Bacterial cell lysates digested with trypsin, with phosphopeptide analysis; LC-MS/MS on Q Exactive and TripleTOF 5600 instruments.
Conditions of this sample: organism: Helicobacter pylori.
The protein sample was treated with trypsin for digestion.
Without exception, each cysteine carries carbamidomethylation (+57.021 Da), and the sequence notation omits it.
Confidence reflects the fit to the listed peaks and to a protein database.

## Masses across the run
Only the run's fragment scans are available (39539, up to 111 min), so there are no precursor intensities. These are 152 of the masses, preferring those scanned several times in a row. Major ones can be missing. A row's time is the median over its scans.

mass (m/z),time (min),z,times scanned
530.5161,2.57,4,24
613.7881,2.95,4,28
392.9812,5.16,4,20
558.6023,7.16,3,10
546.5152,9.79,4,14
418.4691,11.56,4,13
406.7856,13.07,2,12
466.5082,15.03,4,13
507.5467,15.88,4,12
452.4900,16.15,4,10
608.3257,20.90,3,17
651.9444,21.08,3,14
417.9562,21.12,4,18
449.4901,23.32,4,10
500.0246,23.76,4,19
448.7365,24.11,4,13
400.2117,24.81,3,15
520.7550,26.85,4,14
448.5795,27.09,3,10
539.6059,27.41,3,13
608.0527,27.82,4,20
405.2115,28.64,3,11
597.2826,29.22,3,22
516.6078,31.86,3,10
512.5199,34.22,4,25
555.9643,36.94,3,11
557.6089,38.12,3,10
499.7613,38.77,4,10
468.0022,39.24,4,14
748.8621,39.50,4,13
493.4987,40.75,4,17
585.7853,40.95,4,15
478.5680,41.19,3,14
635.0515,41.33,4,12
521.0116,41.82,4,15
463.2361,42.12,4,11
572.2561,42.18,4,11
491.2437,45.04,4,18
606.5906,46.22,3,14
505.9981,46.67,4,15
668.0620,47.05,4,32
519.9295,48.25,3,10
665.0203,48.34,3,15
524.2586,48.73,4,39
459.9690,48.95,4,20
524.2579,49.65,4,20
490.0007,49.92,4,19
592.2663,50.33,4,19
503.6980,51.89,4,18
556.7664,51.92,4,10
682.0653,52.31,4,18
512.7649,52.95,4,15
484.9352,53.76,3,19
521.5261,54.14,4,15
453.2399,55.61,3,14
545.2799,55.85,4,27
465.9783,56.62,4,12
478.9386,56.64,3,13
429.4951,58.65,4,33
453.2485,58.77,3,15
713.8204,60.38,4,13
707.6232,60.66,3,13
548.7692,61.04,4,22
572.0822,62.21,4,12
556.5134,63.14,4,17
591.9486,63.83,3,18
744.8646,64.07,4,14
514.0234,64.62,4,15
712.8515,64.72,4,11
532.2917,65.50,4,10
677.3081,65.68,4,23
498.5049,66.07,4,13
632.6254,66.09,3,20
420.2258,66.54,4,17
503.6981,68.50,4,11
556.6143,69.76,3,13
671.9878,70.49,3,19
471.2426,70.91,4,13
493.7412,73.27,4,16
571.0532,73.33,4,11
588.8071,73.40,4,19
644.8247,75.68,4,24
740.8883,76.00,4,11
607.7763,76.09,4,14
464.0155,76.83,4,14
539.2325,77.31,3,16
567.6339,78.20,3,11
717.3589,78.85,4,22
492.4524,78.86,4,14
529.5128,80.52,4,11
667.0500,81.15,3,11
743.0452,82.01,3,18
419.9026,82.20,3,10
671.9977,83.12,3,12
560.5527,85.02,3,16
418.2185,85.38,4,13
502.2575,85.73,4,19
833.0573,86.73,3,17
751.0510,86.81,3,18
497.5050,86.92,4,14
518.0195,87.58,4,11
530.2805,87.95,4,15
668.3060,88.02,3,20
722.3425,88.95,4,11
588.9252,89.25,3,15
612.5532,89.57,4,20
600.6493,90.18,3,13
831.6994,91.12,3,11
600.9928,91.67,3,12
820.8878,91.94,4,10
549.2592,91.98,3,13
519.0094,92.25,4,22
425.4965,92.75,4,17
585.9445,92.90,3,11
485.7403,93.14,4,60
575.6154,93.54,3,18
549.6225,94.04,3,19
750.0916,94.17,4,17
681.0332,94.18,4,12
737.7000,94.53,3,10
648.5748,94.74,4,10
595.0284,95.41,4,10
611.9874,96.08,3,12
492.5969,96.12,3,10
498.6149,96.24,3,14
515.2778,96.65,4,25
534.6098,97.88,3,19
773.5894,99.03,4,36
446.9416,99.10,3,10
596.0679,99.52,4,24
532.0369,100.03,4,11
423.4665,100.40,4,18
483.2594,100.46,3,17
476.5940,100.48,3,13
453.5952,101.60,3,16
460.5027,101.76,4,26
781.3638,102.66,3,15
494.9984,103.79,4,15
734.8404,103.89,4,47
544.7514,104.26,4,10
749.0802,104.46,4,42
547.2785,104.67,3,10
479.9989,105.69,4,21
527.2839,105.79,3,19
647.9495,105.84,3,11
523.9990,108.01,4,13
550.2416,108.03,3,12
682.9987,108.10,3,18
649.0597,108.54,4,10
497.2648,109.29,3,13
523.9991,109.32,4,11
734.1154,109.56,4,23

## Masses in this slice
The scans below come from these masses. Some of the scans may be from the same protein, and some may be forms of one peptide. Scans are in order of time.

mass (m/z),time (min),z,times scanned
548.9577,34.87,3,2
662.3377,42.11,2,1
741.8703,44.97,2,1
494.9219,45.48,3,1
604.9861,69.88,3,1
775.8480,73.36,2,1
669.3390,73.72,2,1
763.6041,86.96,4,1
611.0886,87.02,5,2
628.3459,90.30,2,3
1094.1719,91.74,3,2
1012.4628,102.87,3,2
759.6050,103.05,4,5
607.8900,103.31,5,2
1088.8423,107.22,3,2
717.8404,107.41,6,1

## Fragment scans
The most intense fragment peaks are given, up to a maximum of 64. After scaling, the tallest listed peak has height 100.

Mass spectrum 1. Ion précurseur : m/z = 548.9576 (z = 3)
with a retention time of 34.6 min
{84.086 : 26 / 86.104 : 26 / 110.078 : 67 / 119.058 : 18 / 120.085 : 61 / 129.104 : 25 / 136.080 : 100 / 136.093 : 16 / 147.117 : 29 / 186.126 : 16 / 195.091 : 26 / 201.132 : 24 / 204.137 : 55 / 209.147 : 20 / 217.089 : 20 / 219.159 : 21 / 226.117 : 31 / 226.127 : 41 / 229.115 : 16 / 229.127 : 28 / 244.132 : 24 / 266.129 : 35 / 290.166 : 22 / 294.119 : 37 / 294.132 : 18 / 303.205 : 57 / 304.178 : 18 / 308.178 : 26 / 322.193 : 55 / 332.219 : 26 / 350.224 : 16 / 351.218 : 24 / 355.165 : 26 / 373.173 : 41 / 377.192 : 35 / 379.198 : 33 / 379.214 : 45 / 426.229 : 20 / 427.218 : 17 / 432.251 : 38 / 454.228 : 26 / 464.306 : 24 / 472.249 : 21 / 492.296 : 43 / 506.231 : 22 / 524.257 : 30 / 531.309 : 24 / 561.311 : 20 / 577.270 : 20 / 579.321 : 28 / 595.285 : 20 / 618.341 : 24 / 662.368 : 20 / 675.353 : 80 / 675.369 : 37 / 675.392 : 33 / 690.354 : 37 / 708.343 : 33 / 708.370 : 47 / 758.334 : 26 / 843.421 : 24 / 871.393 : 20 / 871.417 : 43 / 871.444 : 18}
Peak labels: 129.104 (y1-H2O); 147.117 (y1); 186.126 (y2-H2O); 204.137 (y2); 226.117 (internal VGS-H2O); 244.132 (internal VGS); 266.129 (internal AHG); 290.166 (b6++); 303.205 (y3); 304.178 (b3-H2O); 308.178 (internal HGI); 322.193 (b3); 351.218 (a4); 373.173 (internal GSVE); 379.214 (b4); 427.218 (b8-H2O++); 432.251 (y4); 464.306 (a5); 492.296 (b5); 531.309 (y5); 561.311 (b6-H2O); 577.270 (y11++); 579.321 (b6); 618.341 (y6); 662.368 (y13++); 675.369 (y7); 690.354 (b7-H2O); 708.370 (b7); 871.417 (b8)
Hits:
1) IAHGISEYVGSVEVGK: 99%
Source protein: Urease subunit beta (ureB, P69996)

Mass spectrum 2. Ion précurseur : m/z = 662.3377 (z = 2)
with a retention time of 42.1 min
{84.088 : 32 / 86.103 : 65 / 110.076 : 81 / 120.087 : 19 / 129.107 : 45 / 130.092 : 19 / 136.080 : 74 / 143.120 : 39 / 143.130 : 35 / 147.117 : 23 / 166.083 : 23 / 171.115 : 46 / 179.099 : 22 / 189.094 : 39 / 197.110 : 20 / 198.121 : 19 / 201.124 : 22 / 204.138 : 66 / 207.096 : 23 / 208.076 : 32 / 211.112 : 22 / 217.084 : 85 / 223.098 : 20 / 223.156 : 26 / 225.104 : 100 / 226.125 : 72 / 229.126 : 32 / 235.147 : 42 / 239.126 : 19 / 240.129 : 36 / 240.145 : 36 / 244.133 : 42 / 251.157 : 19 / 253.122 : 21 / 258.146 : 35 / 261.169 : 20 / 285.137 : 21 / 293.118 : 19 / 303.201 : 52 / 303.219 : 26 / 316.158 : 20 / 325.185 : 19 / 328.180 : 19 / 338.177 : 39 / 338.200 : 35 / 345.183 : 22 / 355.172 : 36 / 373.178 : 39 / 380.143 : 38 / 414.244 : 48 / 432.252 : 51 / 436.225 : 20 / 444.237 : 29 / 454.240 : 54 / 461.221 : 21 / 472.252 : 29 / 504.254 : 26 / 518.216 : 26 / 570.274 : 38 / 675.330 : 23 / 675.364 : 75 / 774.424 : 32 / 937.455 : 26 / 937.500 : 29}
Compared with scan 1, this peptide measures about 321.19 Da lighter. The peaks in common include that scan's y1, y2, y3, y4 and y7.
Peak labels: 143.120 (a2); 147.117 (y1); 171.115 (b2); 204.138 (y2); 240.129 (b3-H2O); 244.133 (internal VGS); 258.146 (b3); 303.201 (y3); 338.177 (y7++); 373.178 (internal GSVE); 380.143 (internal SEY); 414.244 (y4-H2O); 432.252 (y4); 675.364 (y7); 774.424 (y8); 937.500 (y9)
Hits:
1) GISEYVGSVEVGK: 99%
Source protein: Urease subunit beta (ureB, P69996)

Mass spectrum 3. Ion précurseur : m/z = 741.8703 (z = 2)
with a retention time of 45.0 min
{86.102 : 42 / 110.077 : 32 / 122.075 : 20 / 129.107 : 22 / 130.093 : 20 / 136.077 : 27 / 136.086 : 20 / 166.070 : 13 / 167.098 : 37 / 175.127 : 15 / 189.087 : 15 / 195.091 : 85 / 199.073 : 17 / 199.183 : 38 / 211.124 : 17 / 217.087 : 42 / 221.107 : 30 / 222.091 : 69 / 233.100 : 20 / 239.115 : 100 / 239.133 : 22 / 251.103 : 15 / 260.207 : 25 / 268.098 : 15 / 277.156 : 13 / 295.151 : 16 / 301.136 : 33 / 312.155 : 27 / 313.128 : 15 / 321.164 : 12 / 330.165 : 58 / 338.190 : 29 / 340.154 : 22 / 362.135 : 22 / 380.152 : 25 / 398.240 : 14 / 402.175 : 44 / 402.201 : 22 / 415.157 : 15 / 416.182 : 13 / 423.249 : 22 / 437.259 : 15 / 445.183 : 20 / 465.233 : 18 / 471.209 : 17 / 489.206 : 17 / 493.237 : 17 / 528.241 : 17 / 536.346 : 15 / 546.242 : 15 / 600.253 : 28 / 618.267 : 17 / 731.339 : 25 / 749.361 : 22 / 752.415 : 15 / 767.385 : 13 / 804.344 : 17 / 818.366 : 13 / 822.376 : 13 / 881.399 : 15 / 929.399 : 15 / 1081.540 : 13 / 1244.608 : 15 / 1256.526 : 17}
Peak labels: 136.077 (Y immonium); 211.124 (a2); 221.107 (b2-H2O); 239.115 (b2); 260.207 (y2); 312.155 (internal SEI-H2O); 330.165 (internal SEI); 402.175 (b3); 423.249 (y3); 471.209 (b4-H2O); 489.206 (b4); 536.346 (y4); 600.253 (b5-H2O); 618.267 (b5); 731.339 (b6); 752.415 (y6); 818.366 (b7); 929.399 (b8-H2O); 1081.540 (y9); 1244.608 (y10)
Hits:
1) THYSEISELYLK: 99%
Source protein: FolB domain-containing protein (EC574_05090, A0A438ZI20)

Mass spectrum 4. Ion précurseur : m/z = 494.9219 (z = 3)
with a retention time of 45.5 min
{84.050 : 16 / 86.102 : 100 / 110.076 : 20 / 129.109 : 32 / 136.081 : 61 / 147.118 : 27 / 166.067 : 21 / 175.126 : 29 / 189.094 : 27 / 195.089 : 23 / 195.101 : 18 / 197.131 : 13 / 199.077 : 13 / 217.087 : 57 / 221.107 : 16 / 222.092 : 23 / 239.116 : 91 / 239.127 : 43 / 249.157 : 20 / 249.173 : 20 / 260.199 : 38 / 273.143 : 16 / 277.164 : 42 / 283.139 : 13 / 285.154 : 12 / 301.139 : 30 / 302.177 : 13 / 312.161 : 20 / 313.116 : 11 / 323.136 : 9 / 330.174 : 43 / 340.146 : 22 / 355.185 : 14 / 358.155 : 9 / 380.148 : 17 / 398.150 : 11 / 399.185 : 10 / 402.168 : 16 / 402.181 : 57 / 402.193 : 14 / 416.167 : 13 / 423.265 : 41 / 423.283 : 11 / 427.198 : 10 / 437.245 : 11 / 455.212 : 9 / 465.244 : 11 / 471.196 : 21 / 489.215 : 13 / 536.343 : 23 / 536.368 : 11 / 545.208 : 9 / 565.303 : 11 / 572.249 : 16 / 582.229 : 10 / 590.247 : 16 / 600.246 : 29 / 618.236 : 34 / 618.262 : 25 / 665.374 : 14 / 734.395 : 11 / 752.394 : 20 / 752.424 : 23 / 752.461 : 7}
The same neutral mass as scan 3, at another charge. Shared peaks include that scan's b2, b3, b4, b5, y2, y4 and y6.
Peak labels: 221.107 (b2-H2O); 239.116 (b2); 260.199 (y2); 312.161 (internal SEI-H2O); 330.174 (internal SEI); 380.148 (internal YSE); 402.181 (b3); 423.265 (y3); 471.196 (b4-H2O); 489.215 (b4); 536.343 (y4); 600.246 (b5-H2O); 618.262 (b5); 752.424 (y6)
Hits:
1) THYSEISELYLK: 99%
Source protein: FolB domain-containing protein (EC574_05090, A0A438ZI20)

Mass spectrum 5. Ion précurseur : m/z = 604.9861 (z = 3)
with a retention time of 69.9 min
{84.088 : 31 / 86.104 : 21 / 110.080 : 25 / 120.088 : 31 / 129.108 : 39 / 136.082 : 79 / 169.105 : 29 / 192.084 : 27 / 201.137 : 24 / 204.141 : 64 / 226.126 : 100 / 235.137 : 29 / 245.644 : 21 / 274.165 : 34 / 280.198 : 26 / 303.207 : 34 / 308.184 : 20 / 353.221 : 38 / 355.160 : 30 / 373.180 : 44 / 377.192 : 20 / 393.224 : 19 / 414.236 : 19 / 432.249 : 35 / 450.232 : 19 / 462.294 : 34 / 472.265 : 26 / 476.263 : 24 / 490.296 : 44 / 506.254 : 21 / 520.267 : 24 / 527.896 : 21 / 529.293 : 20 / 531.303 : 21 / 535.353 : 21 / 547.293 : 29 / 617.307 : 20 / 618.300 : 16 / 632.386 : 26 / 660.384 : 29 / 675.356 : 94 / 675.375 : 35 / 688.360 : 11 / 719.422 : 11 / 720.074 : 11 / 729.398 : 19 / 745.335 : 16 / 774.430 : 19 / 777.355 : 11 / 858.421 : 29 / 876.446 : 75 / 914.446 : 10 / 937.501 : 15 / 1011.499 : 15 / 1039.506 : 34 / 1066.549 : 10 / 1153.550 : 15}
Relative to scan 1, this peptide measures about 168.09 Da heavier. Shared peaks include scan 1's y2, y3, y4, y5 and y7. Shifted by that mass: that scan's b4 to 547.293 (b6 here), b5 to 660.384 (b7 here), b7 to 876.446 (b9 here), b8 to 1039.506 (b10 here).
Peak labels: 204.141 (y2); 245.644 (b5++); 303.207 (y3); 353.221 (b4); 393.224 (internal AIAH); 414.236 (y4-H2O); 432.249 (y4); 472.265 (b5-H2O); 490.296 (b5); 520.267 (b10++); 529.293 (b6-H2O); 531.303 (y5); 547.293 (b6); 632.386 (a7); 660.384 (b7); 675.375 (y7); 729.398 (b8-H2O); 774.430 (y8); 858.421 (y17++); 876.446 (b9); 937.501 (y9); 1039.506 (b10); 1066.549 (y10); 1153.550 (y11)
Hits:
1) PAIAHGISEYVGSVEVGK: 99%
Source protein: Urease subunit beta (ureB, P69996)

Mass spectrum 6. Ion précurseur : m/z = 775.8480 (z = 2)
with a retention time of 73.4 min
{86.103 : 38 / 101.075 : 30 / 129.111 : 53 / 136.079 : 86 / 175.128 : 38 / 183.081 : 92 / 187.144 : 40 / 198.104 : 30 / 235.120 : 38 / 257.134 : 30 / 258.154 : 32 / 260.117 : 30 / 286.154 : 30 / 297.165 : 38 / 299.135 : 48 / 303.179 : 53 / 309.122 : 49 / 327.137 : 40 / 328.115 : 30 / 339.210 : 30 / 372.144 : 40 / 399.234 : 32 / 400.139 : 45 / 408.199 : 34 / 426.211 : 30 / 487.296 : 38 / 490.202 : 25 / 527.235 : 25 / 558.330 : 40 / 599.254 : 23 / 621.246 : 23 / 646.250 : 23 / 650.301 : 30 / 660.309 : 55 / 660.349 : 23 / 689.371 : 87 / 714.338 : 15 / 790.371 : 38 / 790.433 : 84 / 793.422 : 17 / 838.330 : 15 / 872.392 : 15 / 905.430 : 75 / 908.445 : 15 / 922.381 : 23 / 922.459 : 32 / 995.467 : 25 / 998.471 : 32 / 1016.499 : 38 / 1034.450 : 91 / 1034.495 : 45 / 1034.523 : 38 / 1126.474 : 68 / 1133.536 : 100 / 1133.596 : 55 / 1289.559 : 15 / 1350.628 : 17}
Peak labels: 129.111 (R immonium); 183.081 (b2-H2O); 286.154 (y3-NH3); 303.179 (y3); 399.234 (y4-NH3); 400.139 (b4-H2O); 487.296 (y5); 558.330 (y6); 646.250 (b6); 689.371 (y7); 790.433 (y8); 905.430 (y9); 1016.499 (y10-H2O); 1034.495 (y10); 1133.536 (y11); 1350.628 (y13)
Hits:
1) EAGCVEDTMAAIAGR: 99%
Source protein: Urease subunit beta (ureB, P69996)

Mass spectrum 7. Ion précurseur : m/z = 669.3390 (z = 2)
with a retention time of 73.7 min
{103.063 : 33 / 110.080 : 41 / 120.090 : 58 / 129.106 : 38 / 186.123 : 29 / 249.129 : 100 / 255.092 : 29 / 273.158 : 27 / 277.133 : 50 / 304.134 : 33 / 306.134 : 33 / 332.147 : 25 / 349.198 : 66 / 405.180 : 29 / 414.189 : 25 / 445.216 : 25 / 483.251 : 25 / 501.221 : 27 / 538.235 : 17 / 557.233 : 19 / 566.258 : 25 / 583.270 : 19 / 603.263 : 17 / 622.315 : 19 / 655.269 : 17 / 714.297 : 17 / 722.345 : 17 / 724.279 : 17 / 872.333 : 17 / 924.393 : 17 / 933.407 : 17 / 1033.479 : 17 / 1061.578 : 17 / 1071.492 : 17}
Peak labels: none made
Hits: unidentified

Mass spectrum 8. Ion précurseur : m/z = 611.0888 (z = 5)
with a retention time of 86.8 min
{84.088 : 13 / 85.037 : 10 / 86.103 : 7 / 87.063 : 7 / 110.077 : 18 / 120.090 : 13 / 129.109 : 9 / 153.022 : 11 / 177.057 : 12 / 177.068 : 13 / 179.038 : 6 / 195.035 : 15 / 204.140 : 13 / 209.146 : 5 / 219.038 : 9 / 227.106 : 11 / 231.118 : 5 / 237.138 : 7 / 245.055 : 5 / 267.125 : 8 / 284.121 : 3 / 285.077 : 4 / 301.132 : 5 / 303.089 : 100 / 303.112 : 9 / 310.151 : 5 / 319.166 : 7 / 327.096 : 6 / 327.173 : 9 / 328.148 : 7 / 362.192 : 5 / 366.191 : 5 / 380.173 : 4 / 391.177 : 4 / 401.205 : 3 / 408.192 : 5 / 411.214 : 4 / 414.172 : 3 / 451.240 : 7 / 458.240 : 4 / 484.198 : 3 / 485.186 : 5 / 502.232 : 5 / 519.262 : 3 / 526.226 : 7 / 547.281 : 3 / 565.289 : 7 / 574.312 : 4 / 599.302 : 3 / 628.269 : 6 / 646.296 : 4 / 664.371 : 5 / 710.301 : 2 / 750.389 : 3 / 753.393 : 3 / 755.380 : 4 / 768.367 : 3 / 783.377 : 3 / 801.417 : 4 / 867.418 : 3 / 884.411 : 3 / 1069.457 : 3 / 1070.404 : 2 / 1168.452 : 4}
Peak labels: 204.140 (y2); 227.106 (b2-NH3); 319.166 (y3); 391.177 (b3); 401.205 (y7++); 502.232 (y13+++); 547.281 (y5-H2O); 565.289 (y5); 646.296 (y11++); 664.371 (y6); 783.377 (y7-H2O); 801.417 (y7); 1168.452 (b10)
Hits:
1) KDM[+15.9949]QFNDTTAHIEVNPETYHVFVDGK: 90%
Source protein: Urease subunit beta (ureB, P69996)

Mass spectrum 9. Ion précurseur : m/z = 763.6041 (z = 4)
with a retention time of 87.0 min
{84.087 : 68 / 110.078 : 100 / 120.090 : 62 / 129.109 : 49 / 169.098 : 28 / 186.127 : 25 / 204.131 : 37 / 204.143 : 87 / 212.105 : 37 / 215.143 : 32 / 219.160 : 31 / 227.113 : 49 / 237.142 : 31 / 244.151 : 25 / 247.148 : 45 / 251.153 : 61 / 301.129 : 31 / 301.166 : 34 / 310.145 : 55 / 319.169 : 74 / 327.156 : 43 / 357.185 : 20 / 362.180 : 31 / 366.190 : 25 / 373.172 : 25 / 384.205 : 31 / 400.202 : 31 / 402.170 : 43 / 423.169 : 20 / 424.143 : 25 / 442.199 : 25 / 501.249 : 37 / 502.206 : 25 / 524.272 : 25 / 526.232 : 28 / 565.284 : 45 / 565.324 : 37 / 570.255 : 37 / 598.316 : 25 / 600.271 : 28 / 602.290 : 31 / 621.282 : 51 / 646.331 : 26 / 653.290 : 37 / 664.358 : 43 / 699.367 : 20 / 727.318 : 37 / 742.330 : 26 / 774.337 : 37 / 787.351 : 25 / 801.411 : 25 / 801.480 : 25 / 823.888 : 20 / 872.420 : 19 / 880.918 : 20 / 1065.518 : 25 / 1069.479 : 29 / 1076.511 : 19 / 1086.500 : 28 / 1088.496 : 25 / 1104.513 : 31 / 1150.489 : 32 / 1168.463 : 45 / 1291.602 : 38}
Same neutral mass as scan 8, in a different charge state and at about the same time. The peaks in common include that scan's b10, y3, y5, y6 and y7.
Peak labels: 204.131 (y2); 310.145 (internal TAH); 319.169 (y3); 327.156 (b3-CH4SO); 400.202 (y4-H2O); 402.170 (internal TYH); 423.169 (internal M[+15.9949]QF); 502.206 (b4-NH3); 524.272 (y9-H2O++); 565.284 (y5); 602.290 (b5-CH4SO); 646.331 (y11++); 653.290 (b11++); 664.358 (y6); 774.337 (b13++); 801.411 (y7); 823.888 (b14++); 872.420 (b15-NH3++); 880.918 (b15++); 1065.518 (y9); 1150.489 (b10-H2O); 1168.463 (b10); 1291.602 (y11)
Hits:
1) KDM[+15.9949]QFNDTTAHIEVNPETYHVFVDGK: 90%
Source protein: Urease subunit beta (ureB, P69996)

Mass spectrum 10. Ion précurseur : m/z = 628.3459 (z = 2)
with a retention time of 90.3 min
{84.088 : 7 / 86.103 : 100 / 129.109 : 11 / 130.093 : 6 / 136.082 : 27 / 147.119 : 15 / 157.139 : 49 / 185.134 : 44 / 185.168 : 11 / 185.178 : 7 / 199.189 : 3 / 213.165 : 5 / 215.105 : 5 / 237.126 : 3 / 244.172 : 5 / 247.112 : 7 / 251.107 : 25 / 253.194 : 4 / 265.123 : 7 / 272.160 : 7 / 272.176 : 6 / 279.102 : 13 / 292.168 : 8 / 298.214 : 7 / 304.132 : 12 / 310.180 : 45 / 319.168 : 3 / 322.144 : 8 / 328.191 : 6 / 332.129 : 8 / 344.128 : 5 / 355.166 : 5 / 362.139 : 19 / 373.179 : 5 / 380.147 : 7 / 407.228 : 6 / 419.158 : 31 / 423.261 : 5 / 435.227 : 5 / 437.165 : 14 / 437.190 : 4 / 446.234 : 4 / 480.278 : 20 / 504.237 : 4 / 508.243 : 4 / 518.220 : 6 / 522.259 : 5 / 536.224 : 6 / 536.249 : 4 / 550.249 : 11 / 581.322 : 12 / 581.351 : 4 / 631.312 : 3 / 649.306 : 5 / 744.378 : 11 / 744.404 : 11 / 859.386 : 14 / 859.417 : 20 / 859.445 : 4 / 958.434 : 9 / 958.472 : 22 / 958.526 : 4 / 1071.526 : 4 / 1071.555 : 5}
Peak labels: 157.139 (a2); 185.134 (b2); 272.160 (internal TGI); 292.168 (y2-H2O); 298.214 (b3); 304.132 (internal YTG-H2O); 310.180 (y2); 322.144 (internal YTG); 328.191 (internal IVD); 362.139 (internal DYT-H2O); 380.147 (internal DYT); 423.261 (y3); 435.227 (internal YTGI); 437.165 (internal DYTG); 480.278 (y4); 581.322 (y5); 744.404 (y6); 859.417 (y7); 958.472 (y8); 1071.555 (y9)
Hits:
1) ALIVDYTGIYK: 99%
Source protein: Urease subunit beta (ureB, P69996)

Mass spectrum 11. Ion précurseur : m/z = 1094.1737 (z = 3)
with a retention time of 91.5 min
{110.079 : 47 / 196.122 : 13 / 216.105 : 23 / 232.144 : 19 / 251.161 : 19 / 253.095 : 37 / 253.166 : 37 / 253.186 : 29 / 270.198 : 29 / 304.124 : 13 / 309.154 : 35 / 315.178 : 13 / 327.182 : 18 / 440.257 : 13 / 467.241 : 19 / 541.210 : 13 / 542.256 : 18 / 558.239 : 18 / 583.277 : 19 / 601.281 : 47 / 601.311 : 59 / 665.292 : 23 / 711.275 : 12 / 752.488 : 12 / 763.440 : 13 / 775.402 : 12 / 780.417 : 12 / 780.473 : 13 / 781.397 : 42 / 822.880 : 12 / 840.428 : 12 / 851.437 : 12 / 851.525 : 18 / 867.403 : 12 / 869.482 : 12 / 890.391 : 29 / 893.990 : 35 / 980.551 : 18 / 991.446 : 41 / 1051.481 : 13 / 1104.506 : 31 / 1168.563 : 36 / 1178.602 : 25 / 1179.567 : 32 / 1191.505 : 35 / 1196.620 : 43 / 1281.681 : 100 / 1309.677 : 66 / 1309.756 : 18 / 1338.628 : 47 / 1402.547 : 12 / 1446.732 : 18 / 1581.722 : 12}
Peak labels: 232.144 (y2); 253.166 (b2-NH3); 270.198 (b2); 315.178 (y3-CH4SO); 440.257 (internal PQTI); 601.311 (y6-CH4SO); 665.292 (y6); 763.440 (b7-NH3); 780.473 (b7); 781.397 (b14++); 851.525 (b8); 890.391 (y9-CH4SO); 980.551 (b9); 991.446 (y10-CH4SO); 1168.563 (y11); 1178.602 (b11-H2O); 1179.567 (b11-NH3); 1196.620 (b11); 1309.677 (b12); 1338.628 (y13-CH4SO); 1446.732 (b13)
Hits:
1) IRPQTIAAEDTLHDM[+15.9949]GIFSITSSDSQAM[+15.9949]GR: 90%
Source protein: Urease subunit beta (ureB, P69996)

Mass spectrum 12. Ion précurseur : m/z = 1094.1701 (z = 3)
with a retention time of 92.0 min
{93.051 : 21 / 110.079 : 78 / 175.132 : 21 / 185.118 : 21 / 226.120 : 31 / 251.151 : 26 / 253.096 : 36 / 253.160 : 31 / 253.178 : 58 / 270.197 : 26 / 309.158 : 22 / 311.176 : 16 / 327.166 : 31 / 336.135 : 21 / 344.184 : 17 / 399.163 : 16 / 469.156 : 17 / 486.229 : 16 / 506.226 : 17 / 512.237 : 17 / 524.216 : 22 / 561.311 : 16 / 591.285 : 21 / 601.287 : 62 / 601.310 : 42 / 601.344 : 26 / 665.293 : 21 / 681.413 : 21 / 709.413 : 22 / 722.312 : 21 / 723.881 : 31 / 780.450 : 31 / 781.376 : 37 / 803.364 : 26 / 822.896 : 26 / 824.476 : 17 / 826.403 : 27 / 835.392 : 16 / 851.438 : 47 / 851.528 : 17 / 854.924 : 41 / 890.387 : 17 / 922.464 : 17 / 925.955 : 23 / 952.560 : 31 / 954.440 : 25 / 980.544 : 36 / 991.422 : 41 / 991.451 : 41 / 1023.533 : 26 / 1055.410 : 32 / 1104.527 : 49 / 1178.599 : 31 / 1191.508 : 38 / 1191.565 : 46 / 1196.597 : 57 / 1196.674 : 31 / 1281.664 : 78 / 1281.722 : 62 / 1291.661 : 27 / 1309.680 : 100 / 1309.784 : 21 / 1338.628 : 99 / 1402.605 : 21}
The same precursor as scan 11. Shared peaks include that scan's b2, b8, b9, b11, b12 and y6.
Peak labels: 253.160 (b2-NH3); 270.197 (b2); 327.166 (internal PQT); 601.287 (y6-CH4SO); 665.293 (y6); 709.413 (b6); 723.881 (b13++); 780.450 (b7); 781.376 (b14++); 851.528 (b8); 854.924 (b15++); 890.387 (y9-CH4SO); 980.544 (b9); 991.422 (y10-CH4SO); 1055.410 (y10); 1104.527 (b20-H2O++); 1178.599 (b11-H2O); 1196.597 (b11); 1291.661 (b12-H2O); 1309.680 (b12); 1402.605 (y13)
Hits:
1) IRPQTIAAEDTLHDM[+15.9949]GIFSITSSDSQAM[+15.9949]GR: 90%
Source protein: Urease subunit beta (ureB, P69996)

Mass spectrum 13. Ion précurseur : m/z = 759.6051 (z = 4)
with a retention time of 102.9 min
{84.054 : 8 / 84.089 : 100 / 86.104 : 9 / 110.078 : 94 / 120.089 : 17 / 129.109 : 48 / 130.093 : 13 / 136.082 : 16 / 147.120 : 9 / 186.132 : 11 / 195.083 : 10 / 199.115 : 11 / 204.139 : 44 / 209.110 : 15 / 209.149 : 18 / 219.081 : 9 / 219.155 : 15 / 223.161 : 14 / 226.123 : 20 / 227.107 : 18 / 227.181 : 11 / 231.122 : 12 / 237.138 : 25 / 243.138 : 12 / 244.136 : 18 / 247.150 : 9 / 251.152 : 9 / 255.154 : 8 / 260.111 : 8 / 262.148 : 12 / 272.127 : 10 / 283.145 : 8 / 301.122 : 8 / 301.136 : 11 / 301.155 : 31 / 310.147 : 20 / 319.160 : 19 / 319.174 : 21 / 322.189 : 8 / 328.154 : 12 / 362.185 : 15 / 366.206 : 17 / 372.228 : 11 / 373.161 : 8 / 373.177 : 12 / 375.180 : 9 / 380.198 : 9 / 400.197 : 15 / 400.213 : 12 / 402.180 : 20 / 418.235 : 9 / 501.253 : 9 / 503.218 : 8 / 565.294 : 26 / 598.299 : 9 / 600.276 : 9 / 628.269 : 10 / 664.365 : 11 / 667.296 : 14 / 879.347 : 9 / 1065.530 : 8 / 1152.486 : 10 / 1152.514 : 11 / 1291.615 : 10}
Relative to scan 9, the neutral mass is about 16.00 Da lighter. Recurring here: that scan's y3, y5, y6, y9 and y11. Shifted by that mass: that scan's b10 to 1152.486.
Peak labels: 204.139 (y2); 226.123 (b2-H2O); 227.107 (b2-NH3); 244.136 (b2); 272.127 (internal VDG); 283.145 (y5++); 301.155 (y3-H2O); 310.147 (internal TAH); 319.160 (y3); 322.189 (internal AHI); 375.180 (b3); 400.197 (internal YHV); 400.213 (y4-H2O); 402.180 (internal TYH); 418.235 (y4); 503.218 (b4); 565.294 (y5); 628.269 (internal PETYH); 664.365 (y6); 879.347 (b7); 1065.530 (y9); 1152.486 (b10); 1291.615 (y11)
Hits:
1) KDMQFNDTTAHIEVNPETYHVFVDGK: 90%
Source protein: Urease subunit beta (ureB, P69996)

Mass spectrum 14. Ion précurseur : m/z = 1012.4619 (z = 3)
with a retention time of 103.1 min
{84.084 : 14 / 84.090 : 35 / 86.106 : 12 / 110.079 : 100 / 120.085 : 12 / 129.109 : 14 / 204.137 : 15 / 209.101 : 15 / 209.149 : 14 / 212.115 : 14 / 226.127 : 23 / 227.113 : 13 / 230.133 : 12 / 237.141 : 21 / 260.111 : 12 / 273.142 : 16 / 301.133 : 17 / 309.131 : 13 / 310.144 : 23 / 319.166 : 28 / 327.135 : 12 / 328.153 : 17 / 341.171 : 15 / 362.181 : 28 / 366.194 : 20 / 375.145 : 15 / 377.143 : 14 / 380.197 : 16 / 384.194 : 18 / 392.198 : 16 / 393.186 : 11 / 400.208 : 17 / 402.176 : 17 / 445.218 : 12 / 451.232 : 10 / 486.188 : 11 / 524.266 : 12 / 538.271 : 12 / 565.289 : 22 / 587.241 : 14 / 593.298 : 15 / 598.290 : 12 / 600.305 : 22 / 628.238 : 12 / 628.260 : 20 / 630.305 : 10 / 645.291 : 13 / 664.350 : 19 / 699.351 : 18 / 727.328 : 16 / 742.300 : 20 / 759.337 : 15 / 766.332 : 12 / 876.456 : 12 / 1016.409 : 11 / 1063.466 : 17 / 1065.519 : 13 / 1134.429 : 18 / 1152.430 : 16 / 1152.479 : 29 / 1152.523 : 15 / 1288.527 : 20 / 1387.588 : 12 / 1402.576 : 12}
Same neutral mass as scan 13, in a different charge state and at about the same time. Shared peaks include scan 13's b10, y2, y3, y5, y6 and y9.
Peak labels: 204.137 (y2); 310.144 (internal TAH); 319.166 (y3); 377.143 (internal FND); 384.194 (internal HVF); 392.198 (y7-H2O++); 400.208 (y4-H2O); 402.176 (internal TYH); 486.188 (b4-NH3); 524.266 (y9-H2O++); 565.289 (y5); 628.260 (internal PETYH); 645.291 (b11++); 664.350 (y6); 727.328 (internal PETYHV); 766.332 (b13++); 1063.466 (b9-H2O); 1065.519 (y9); 1152.479 (b10); 1402.576 (b12)
Hits:
1) KDMQFNDTTAHIEVNPETYHVFVDGK: 90%
Source protein: Urease subunit beta (ureB, P69996)

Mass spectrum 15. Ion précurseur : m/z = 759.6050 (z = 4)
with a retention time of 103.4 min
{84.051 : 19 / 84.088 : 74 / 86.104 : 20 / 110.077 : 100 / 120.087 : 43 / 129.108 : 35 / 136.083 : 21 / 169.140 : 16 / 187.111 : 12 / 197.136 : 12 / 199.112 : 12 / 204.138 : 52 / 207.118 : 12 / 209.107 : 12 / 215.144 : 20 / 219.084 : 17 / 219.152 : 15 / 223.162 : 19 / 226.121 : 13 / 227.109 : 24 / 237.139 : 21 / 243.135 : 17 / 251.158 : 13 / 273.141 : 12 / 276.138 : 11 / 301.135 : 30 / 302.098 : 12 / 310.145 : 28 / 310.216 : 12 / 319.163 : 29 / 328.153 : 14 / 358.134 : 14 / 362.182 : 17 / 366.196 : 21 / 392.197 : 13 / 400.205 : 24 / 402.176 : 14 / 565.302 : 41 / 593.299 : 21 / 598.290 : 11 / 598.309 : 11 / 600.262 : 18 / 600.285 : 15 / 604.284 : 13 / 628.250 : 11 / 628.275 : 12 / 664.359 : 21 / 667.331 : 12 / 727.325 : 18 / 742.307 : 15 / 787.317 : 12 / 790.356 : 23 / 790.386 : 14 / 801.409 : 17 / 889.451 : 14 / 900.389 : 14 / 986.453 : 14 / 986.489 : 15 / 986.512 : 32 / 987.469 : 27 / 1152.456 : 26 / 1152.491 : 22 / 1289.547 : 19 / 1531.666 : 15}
The same precursor as scan 13. Recurring here: scan 13's b10, y2, y3, y5 and y6.
Peak labels: 187.111 (y2-NH3); 204.138 (y2); 226.121 (b2-H2O); 227.109 (b2-NH3); 310.145 (internal TAH); 319.163 (y3); 328.153 (internal PET); 358.134 (b3-NH3); 392.197 (y7-H2O++); 400.205 (y4-H2O); 402.176 (internal TYH); 565.302 (y5); 628.275 (internal PETYH); 664.359 (y6); 727.325 (internal PETYHV); 801.409 (y7); 1152.491 (b10); 1289.547 (b11); 1531.666 (b13)
Hits:
1) KDMQFNDTTAHIEVNPETYHVFVDGK: 90%
Source protein: Urease subunit beta (ureB, P69996)

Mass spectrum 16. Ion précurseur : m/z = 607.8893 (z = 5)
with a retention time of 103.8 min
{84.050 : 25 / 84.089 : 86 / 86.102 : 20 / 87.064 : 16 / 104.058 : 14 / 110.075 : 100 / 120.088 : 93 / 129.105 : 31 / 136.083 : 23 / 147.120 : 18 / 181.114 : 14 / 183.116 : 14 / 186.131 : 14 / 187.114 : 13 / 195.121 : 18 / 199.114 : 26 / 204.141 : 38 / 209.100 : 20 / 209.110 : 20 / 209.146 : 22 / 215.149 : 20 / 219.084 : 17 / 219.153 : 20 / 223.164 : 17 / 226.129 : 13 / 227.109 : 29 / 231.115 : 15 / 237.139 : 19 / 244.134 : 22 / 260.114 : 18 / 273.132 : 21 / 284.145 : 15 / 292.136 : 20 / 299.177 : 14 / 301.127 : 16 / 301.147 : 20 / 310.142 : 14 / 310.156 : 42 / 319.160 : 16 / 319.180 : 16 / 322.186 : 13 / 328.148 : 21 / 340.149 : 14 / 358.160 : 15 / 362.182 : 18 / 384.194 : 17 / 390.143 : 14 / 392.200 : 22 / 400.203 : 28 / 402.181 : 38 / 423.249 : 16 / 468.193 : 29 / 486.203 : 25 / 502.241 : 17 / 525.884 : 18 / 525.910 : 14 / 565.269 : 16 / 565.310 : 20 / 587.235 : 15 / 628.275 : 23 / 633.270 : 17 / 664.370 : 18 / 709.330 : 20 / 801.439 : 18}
Same neutral mass as scan 13, in a different charge state. The peaks in common include scan 13's b2, y2, y3 and y6.
Peak labels: 110.075 (H immonium); 129.105 (y1-H2O); 147.120 (y1); 186.131 (y2-H2O); 187.114 (y2-NH3); 204.141 (y2); 226.129 (b2-H2O); 227.109 (b2-NH3); 244.134 (b2); 301.147 (y3-H2O); 310.156 (internal TAH); 319.160 (y3); 322.186 (y8+++); 358.160 (b3-NH3); 362.182 (internal FVD); 392.200 (y7-H2O++); 400.203 (y4-H2O); 402.181 (internal TYH); 423.249 (internal TAHI); 486.203 (b4-NH3); 502.241 (y13+++); 565.310 (y5); 628.275 (internal PETYH); 633.270 (b5-NH3); 664.370 (y6); 801.439 (y7)
Hits:
1) KDMQFNDTTAHIEVNPETYHVFVDGK: 90%
Source protein: Urease subunit beta (ureB, P69996)

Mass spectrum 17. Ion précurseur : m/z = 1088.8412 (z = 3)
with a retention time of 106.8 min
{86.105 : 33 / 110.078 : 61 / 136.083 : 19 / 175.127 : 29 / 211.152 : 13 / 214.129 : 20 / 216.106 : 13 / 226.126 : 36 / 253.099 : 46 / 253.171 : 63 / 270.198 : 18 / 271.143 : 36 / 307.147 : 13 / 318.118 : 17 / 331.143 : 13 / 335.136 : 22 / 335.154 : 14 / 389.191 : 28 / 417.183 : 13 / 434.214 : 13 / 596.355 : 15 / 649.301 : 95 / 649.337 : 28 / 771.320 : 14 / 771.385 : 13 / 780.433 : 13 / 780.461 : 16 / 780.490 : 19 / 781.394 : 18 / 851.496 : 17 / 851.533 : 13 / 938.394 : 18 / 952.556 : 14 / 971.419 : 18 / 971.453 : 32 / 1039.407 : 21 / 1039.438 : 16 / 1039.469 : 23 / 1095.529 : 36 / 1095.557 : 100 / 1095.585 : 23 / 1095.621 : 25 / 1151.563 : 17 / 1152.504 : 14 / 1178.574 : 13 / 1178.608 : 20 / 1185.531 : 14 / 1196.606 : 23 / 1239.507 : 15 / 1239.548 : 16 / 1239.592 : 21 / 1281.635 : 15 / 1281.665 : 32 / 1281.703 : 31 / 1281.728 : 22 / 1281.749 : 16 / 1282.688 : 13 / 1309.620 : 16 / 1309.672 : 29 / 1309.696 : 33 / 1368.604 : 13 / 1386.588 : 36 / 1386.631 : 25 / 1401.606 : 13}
Against scan 12, this peptide measures about 15.99 Da lighter. Shared peaks include that scan's b2, b7, b11, b12 and b14++. Shifted by that mass: scan 12's y6 to 649.301, y10 to 1039.438, y13 to 1386.631.
Peak labels: 214.129 (y2-H2O); 270.198 (b2); 331.143 (internal QAM); 417.183 (y4-NH3); 434.214 (y4); 596.355 (b5); 649.301 (y6); 780.461 (b7); 781.394 (b14++); 851.496 (b8); 938.394 (y9); 1039.438 (y10); 1095.585 (b10); 1152.504 (y11); 1178.608 (b11-H2O); 1196.606 (b11); 1239.548 (y12); 1281.703 (a12); 1282.688 (a12 isotope); 1309.696 (b12); 1368.604 (y13-H2O); 1386.631 (y13)
Hits:
1) IRPQTIAAEDTLHDM[+15.9949]GIFSITSSDSQAMGR: 99%
Source protein: Urease subunit beta (ureB, P69996)

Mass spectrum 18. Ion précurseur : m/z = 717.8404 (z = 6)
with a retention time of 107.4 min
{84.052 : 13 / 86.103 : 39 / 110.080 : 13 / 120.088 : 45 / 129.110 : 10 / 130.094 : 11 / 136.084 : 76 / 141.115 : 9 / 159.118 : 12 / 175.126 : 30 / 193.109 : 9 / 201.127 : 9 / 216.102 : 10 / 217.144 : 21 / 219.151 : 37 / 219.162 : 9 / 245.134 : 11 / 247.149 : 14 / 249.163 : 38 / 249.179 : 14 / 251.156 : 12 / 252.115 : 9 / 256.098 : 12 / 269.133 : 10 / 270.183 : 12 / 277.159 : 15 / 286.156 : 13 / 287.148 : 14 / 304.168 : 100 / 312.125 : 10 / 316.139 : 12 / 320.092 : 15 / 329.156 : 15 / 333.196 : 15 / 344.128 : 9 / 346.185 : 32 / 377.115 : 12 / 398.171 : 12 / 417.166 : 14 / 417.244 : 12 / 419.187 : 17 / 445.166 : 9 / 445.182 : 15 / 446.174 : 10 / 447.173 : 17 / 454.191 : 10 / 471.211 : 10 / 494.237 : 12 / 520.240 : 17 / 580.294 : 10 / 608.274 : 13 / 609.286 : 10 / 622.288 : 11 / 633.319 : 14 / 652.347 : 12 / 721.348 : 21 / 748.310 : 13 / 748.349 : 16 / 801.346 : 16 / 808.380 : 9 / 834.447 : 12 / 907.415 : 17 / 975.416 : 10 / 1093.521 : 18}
Peak labels: 494.237 (b5); 520.240 (y8++); 608.274 (b6); 609.286 (b6 isotope); 721.348 (b7); 748.310 (y18+++); 834.447 (b8)
Hits:
1) VAGEHNILPASTNPTIPFTVNTEAEHM[+15.9949]DM[+15.9949]LMVCHHLDK: 20%
2) VAGEHNILPASTNPTIPFTVNTEAEHMDM[+15.9949]LM[+15.9949]VCHHLDK: 20%
3) VAGEHNILPASTNPTIPFTVNTEAEHM[+15.9949]DMLM[+15.9949]VCHHLDK: 15%
4) something else: 45%
Source protein: Urease subunit beta (ureB, P69996), if the peptide is right

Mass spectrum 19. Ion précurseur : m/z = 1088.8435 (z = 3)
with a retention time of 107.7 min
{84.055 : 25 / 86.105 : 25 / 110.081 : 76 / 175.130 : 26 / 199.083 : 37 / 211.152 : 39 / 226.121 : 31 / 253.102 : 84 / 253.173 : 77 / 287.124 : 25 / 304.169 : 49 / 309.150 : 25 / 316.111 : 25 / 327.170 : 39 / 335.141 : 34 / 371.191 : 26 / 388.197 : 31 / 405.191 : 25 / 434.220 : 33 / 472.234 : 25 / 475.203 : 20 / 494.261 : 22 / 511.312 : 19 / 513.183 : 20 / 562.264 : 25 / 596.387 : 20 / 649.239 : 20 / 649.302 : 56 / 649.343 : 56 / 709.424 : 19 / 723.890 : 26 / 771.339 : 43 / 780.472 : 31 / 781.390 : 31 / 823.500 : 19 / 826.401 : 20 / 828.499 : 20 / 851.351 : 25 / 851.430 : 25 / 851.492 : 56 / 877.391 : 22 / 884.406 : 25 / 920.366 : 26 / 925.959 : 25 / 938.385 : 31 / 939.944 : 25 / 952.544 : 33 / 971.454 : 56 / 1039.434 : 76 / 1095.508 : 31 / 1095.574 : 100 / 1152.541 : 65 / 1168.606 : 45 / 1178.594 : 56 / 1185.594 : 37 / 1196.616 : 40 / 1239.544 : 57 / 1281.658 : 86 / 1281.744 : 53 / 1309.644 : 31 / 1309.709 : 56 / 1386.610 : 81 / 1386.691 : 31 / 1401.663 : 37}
Same precursor as scan 17. Shared peaks include that scan's b12, b14++, y4, y6, y9, y10, y12 and y13.
Peak labels: 253.173 (b2-NH3); 316.111 (internal AED); 434.220 (y4); 562.264 (y5); 649.302 (y6); 709.424 (b6); 723.890 (b13++); 780.472 (b7); 781.390 (b14++); 823.500 (a8); 851.351 (y8); 851.492 (b8); 920.366 (y9-H2O); 938.385 (y9); 939.944 (b17++); 1039.434 (y10); 1095.574 (b10); 1152.541 (y11); 1168.606 (a11); 1178.594 (b11-H2O); 1196.616 (b11); 1239.544 (y12); 1309.709 (b12); 1386.610 (y13)
Hits:
1) IRPQTIAAEDTLHDM[+15.9949]GIFSITSSDSQAMGR: 99%
Source protein: Urease subunit beta (ureB, P69996)

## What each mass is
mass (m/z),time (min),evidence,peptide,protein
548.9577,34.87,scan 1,IAHGISEYVGSVEVGK,ureB
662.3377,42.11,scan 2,GISEYVGSVEVGK,ureB
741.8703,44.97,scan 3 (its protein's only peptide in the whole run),THYSEISELYLK,FolB domain-containing protein (A0A438ZI20) (rests on one peptide)
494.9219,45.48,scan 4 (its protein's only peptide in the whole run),THYSEISELYLK,FolB domain-containing protein (A0A438ZI20) (rests on one peptide)
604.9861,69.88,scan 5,PAIAHGISEYVGSVEVGK,ureB
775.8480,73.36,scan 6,EAGCVEDTMAAIAGR,ureB
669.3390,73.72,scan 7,unknown,-
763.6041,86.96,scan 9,KDM[+15.9949]QFNDTTAHIEVNPETYHVFVDGK,ureB
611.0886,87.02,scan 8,KDM[+15.9949]QFNDTTAHIEVNPETYHVFVDGK,ureB
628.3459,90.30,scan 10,ALIVDYTGIYK,ureB
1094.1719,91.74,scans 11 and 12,IRPQTIAAEDTLHDM[+15.9949]GIFSITSSDSQAM[+15.9949]GR,ureB
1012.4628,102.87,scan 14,KDMQFNDTTAHIEVNPETYHVFVDGK,ureB
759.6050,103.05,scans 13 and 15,KDMQFNDTTAHIEVNPETYHVFVDGK,ureB
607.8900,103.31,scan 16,KDMQFNDTTAHIEVNPETYHVFVDGK,ureB
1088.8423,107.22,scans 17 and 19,IRPQTIAAEDTLHDM[+15.9949]GIFSITSSDSQAMGR,ureB
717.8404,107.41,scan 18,VAGEHNILPASTNPTIPFTVNTEAEHM[+15.9949]DM[+15.9949]LMVCHHLDK (only a guess),"ureB, if the peptide is right"

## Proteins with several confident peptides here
- Scans 1, 2, 5, 6, 8, 9, 10, 11, 12, 13, 14, 15, 16, 17 and 19: 7 peptides of Urease subunit beta (ureB, P69996). These scans cover residues 73-83, 254-268, 339-368, 413-430 and 525-550 of its 569 residues. Scan 18 may belong here too.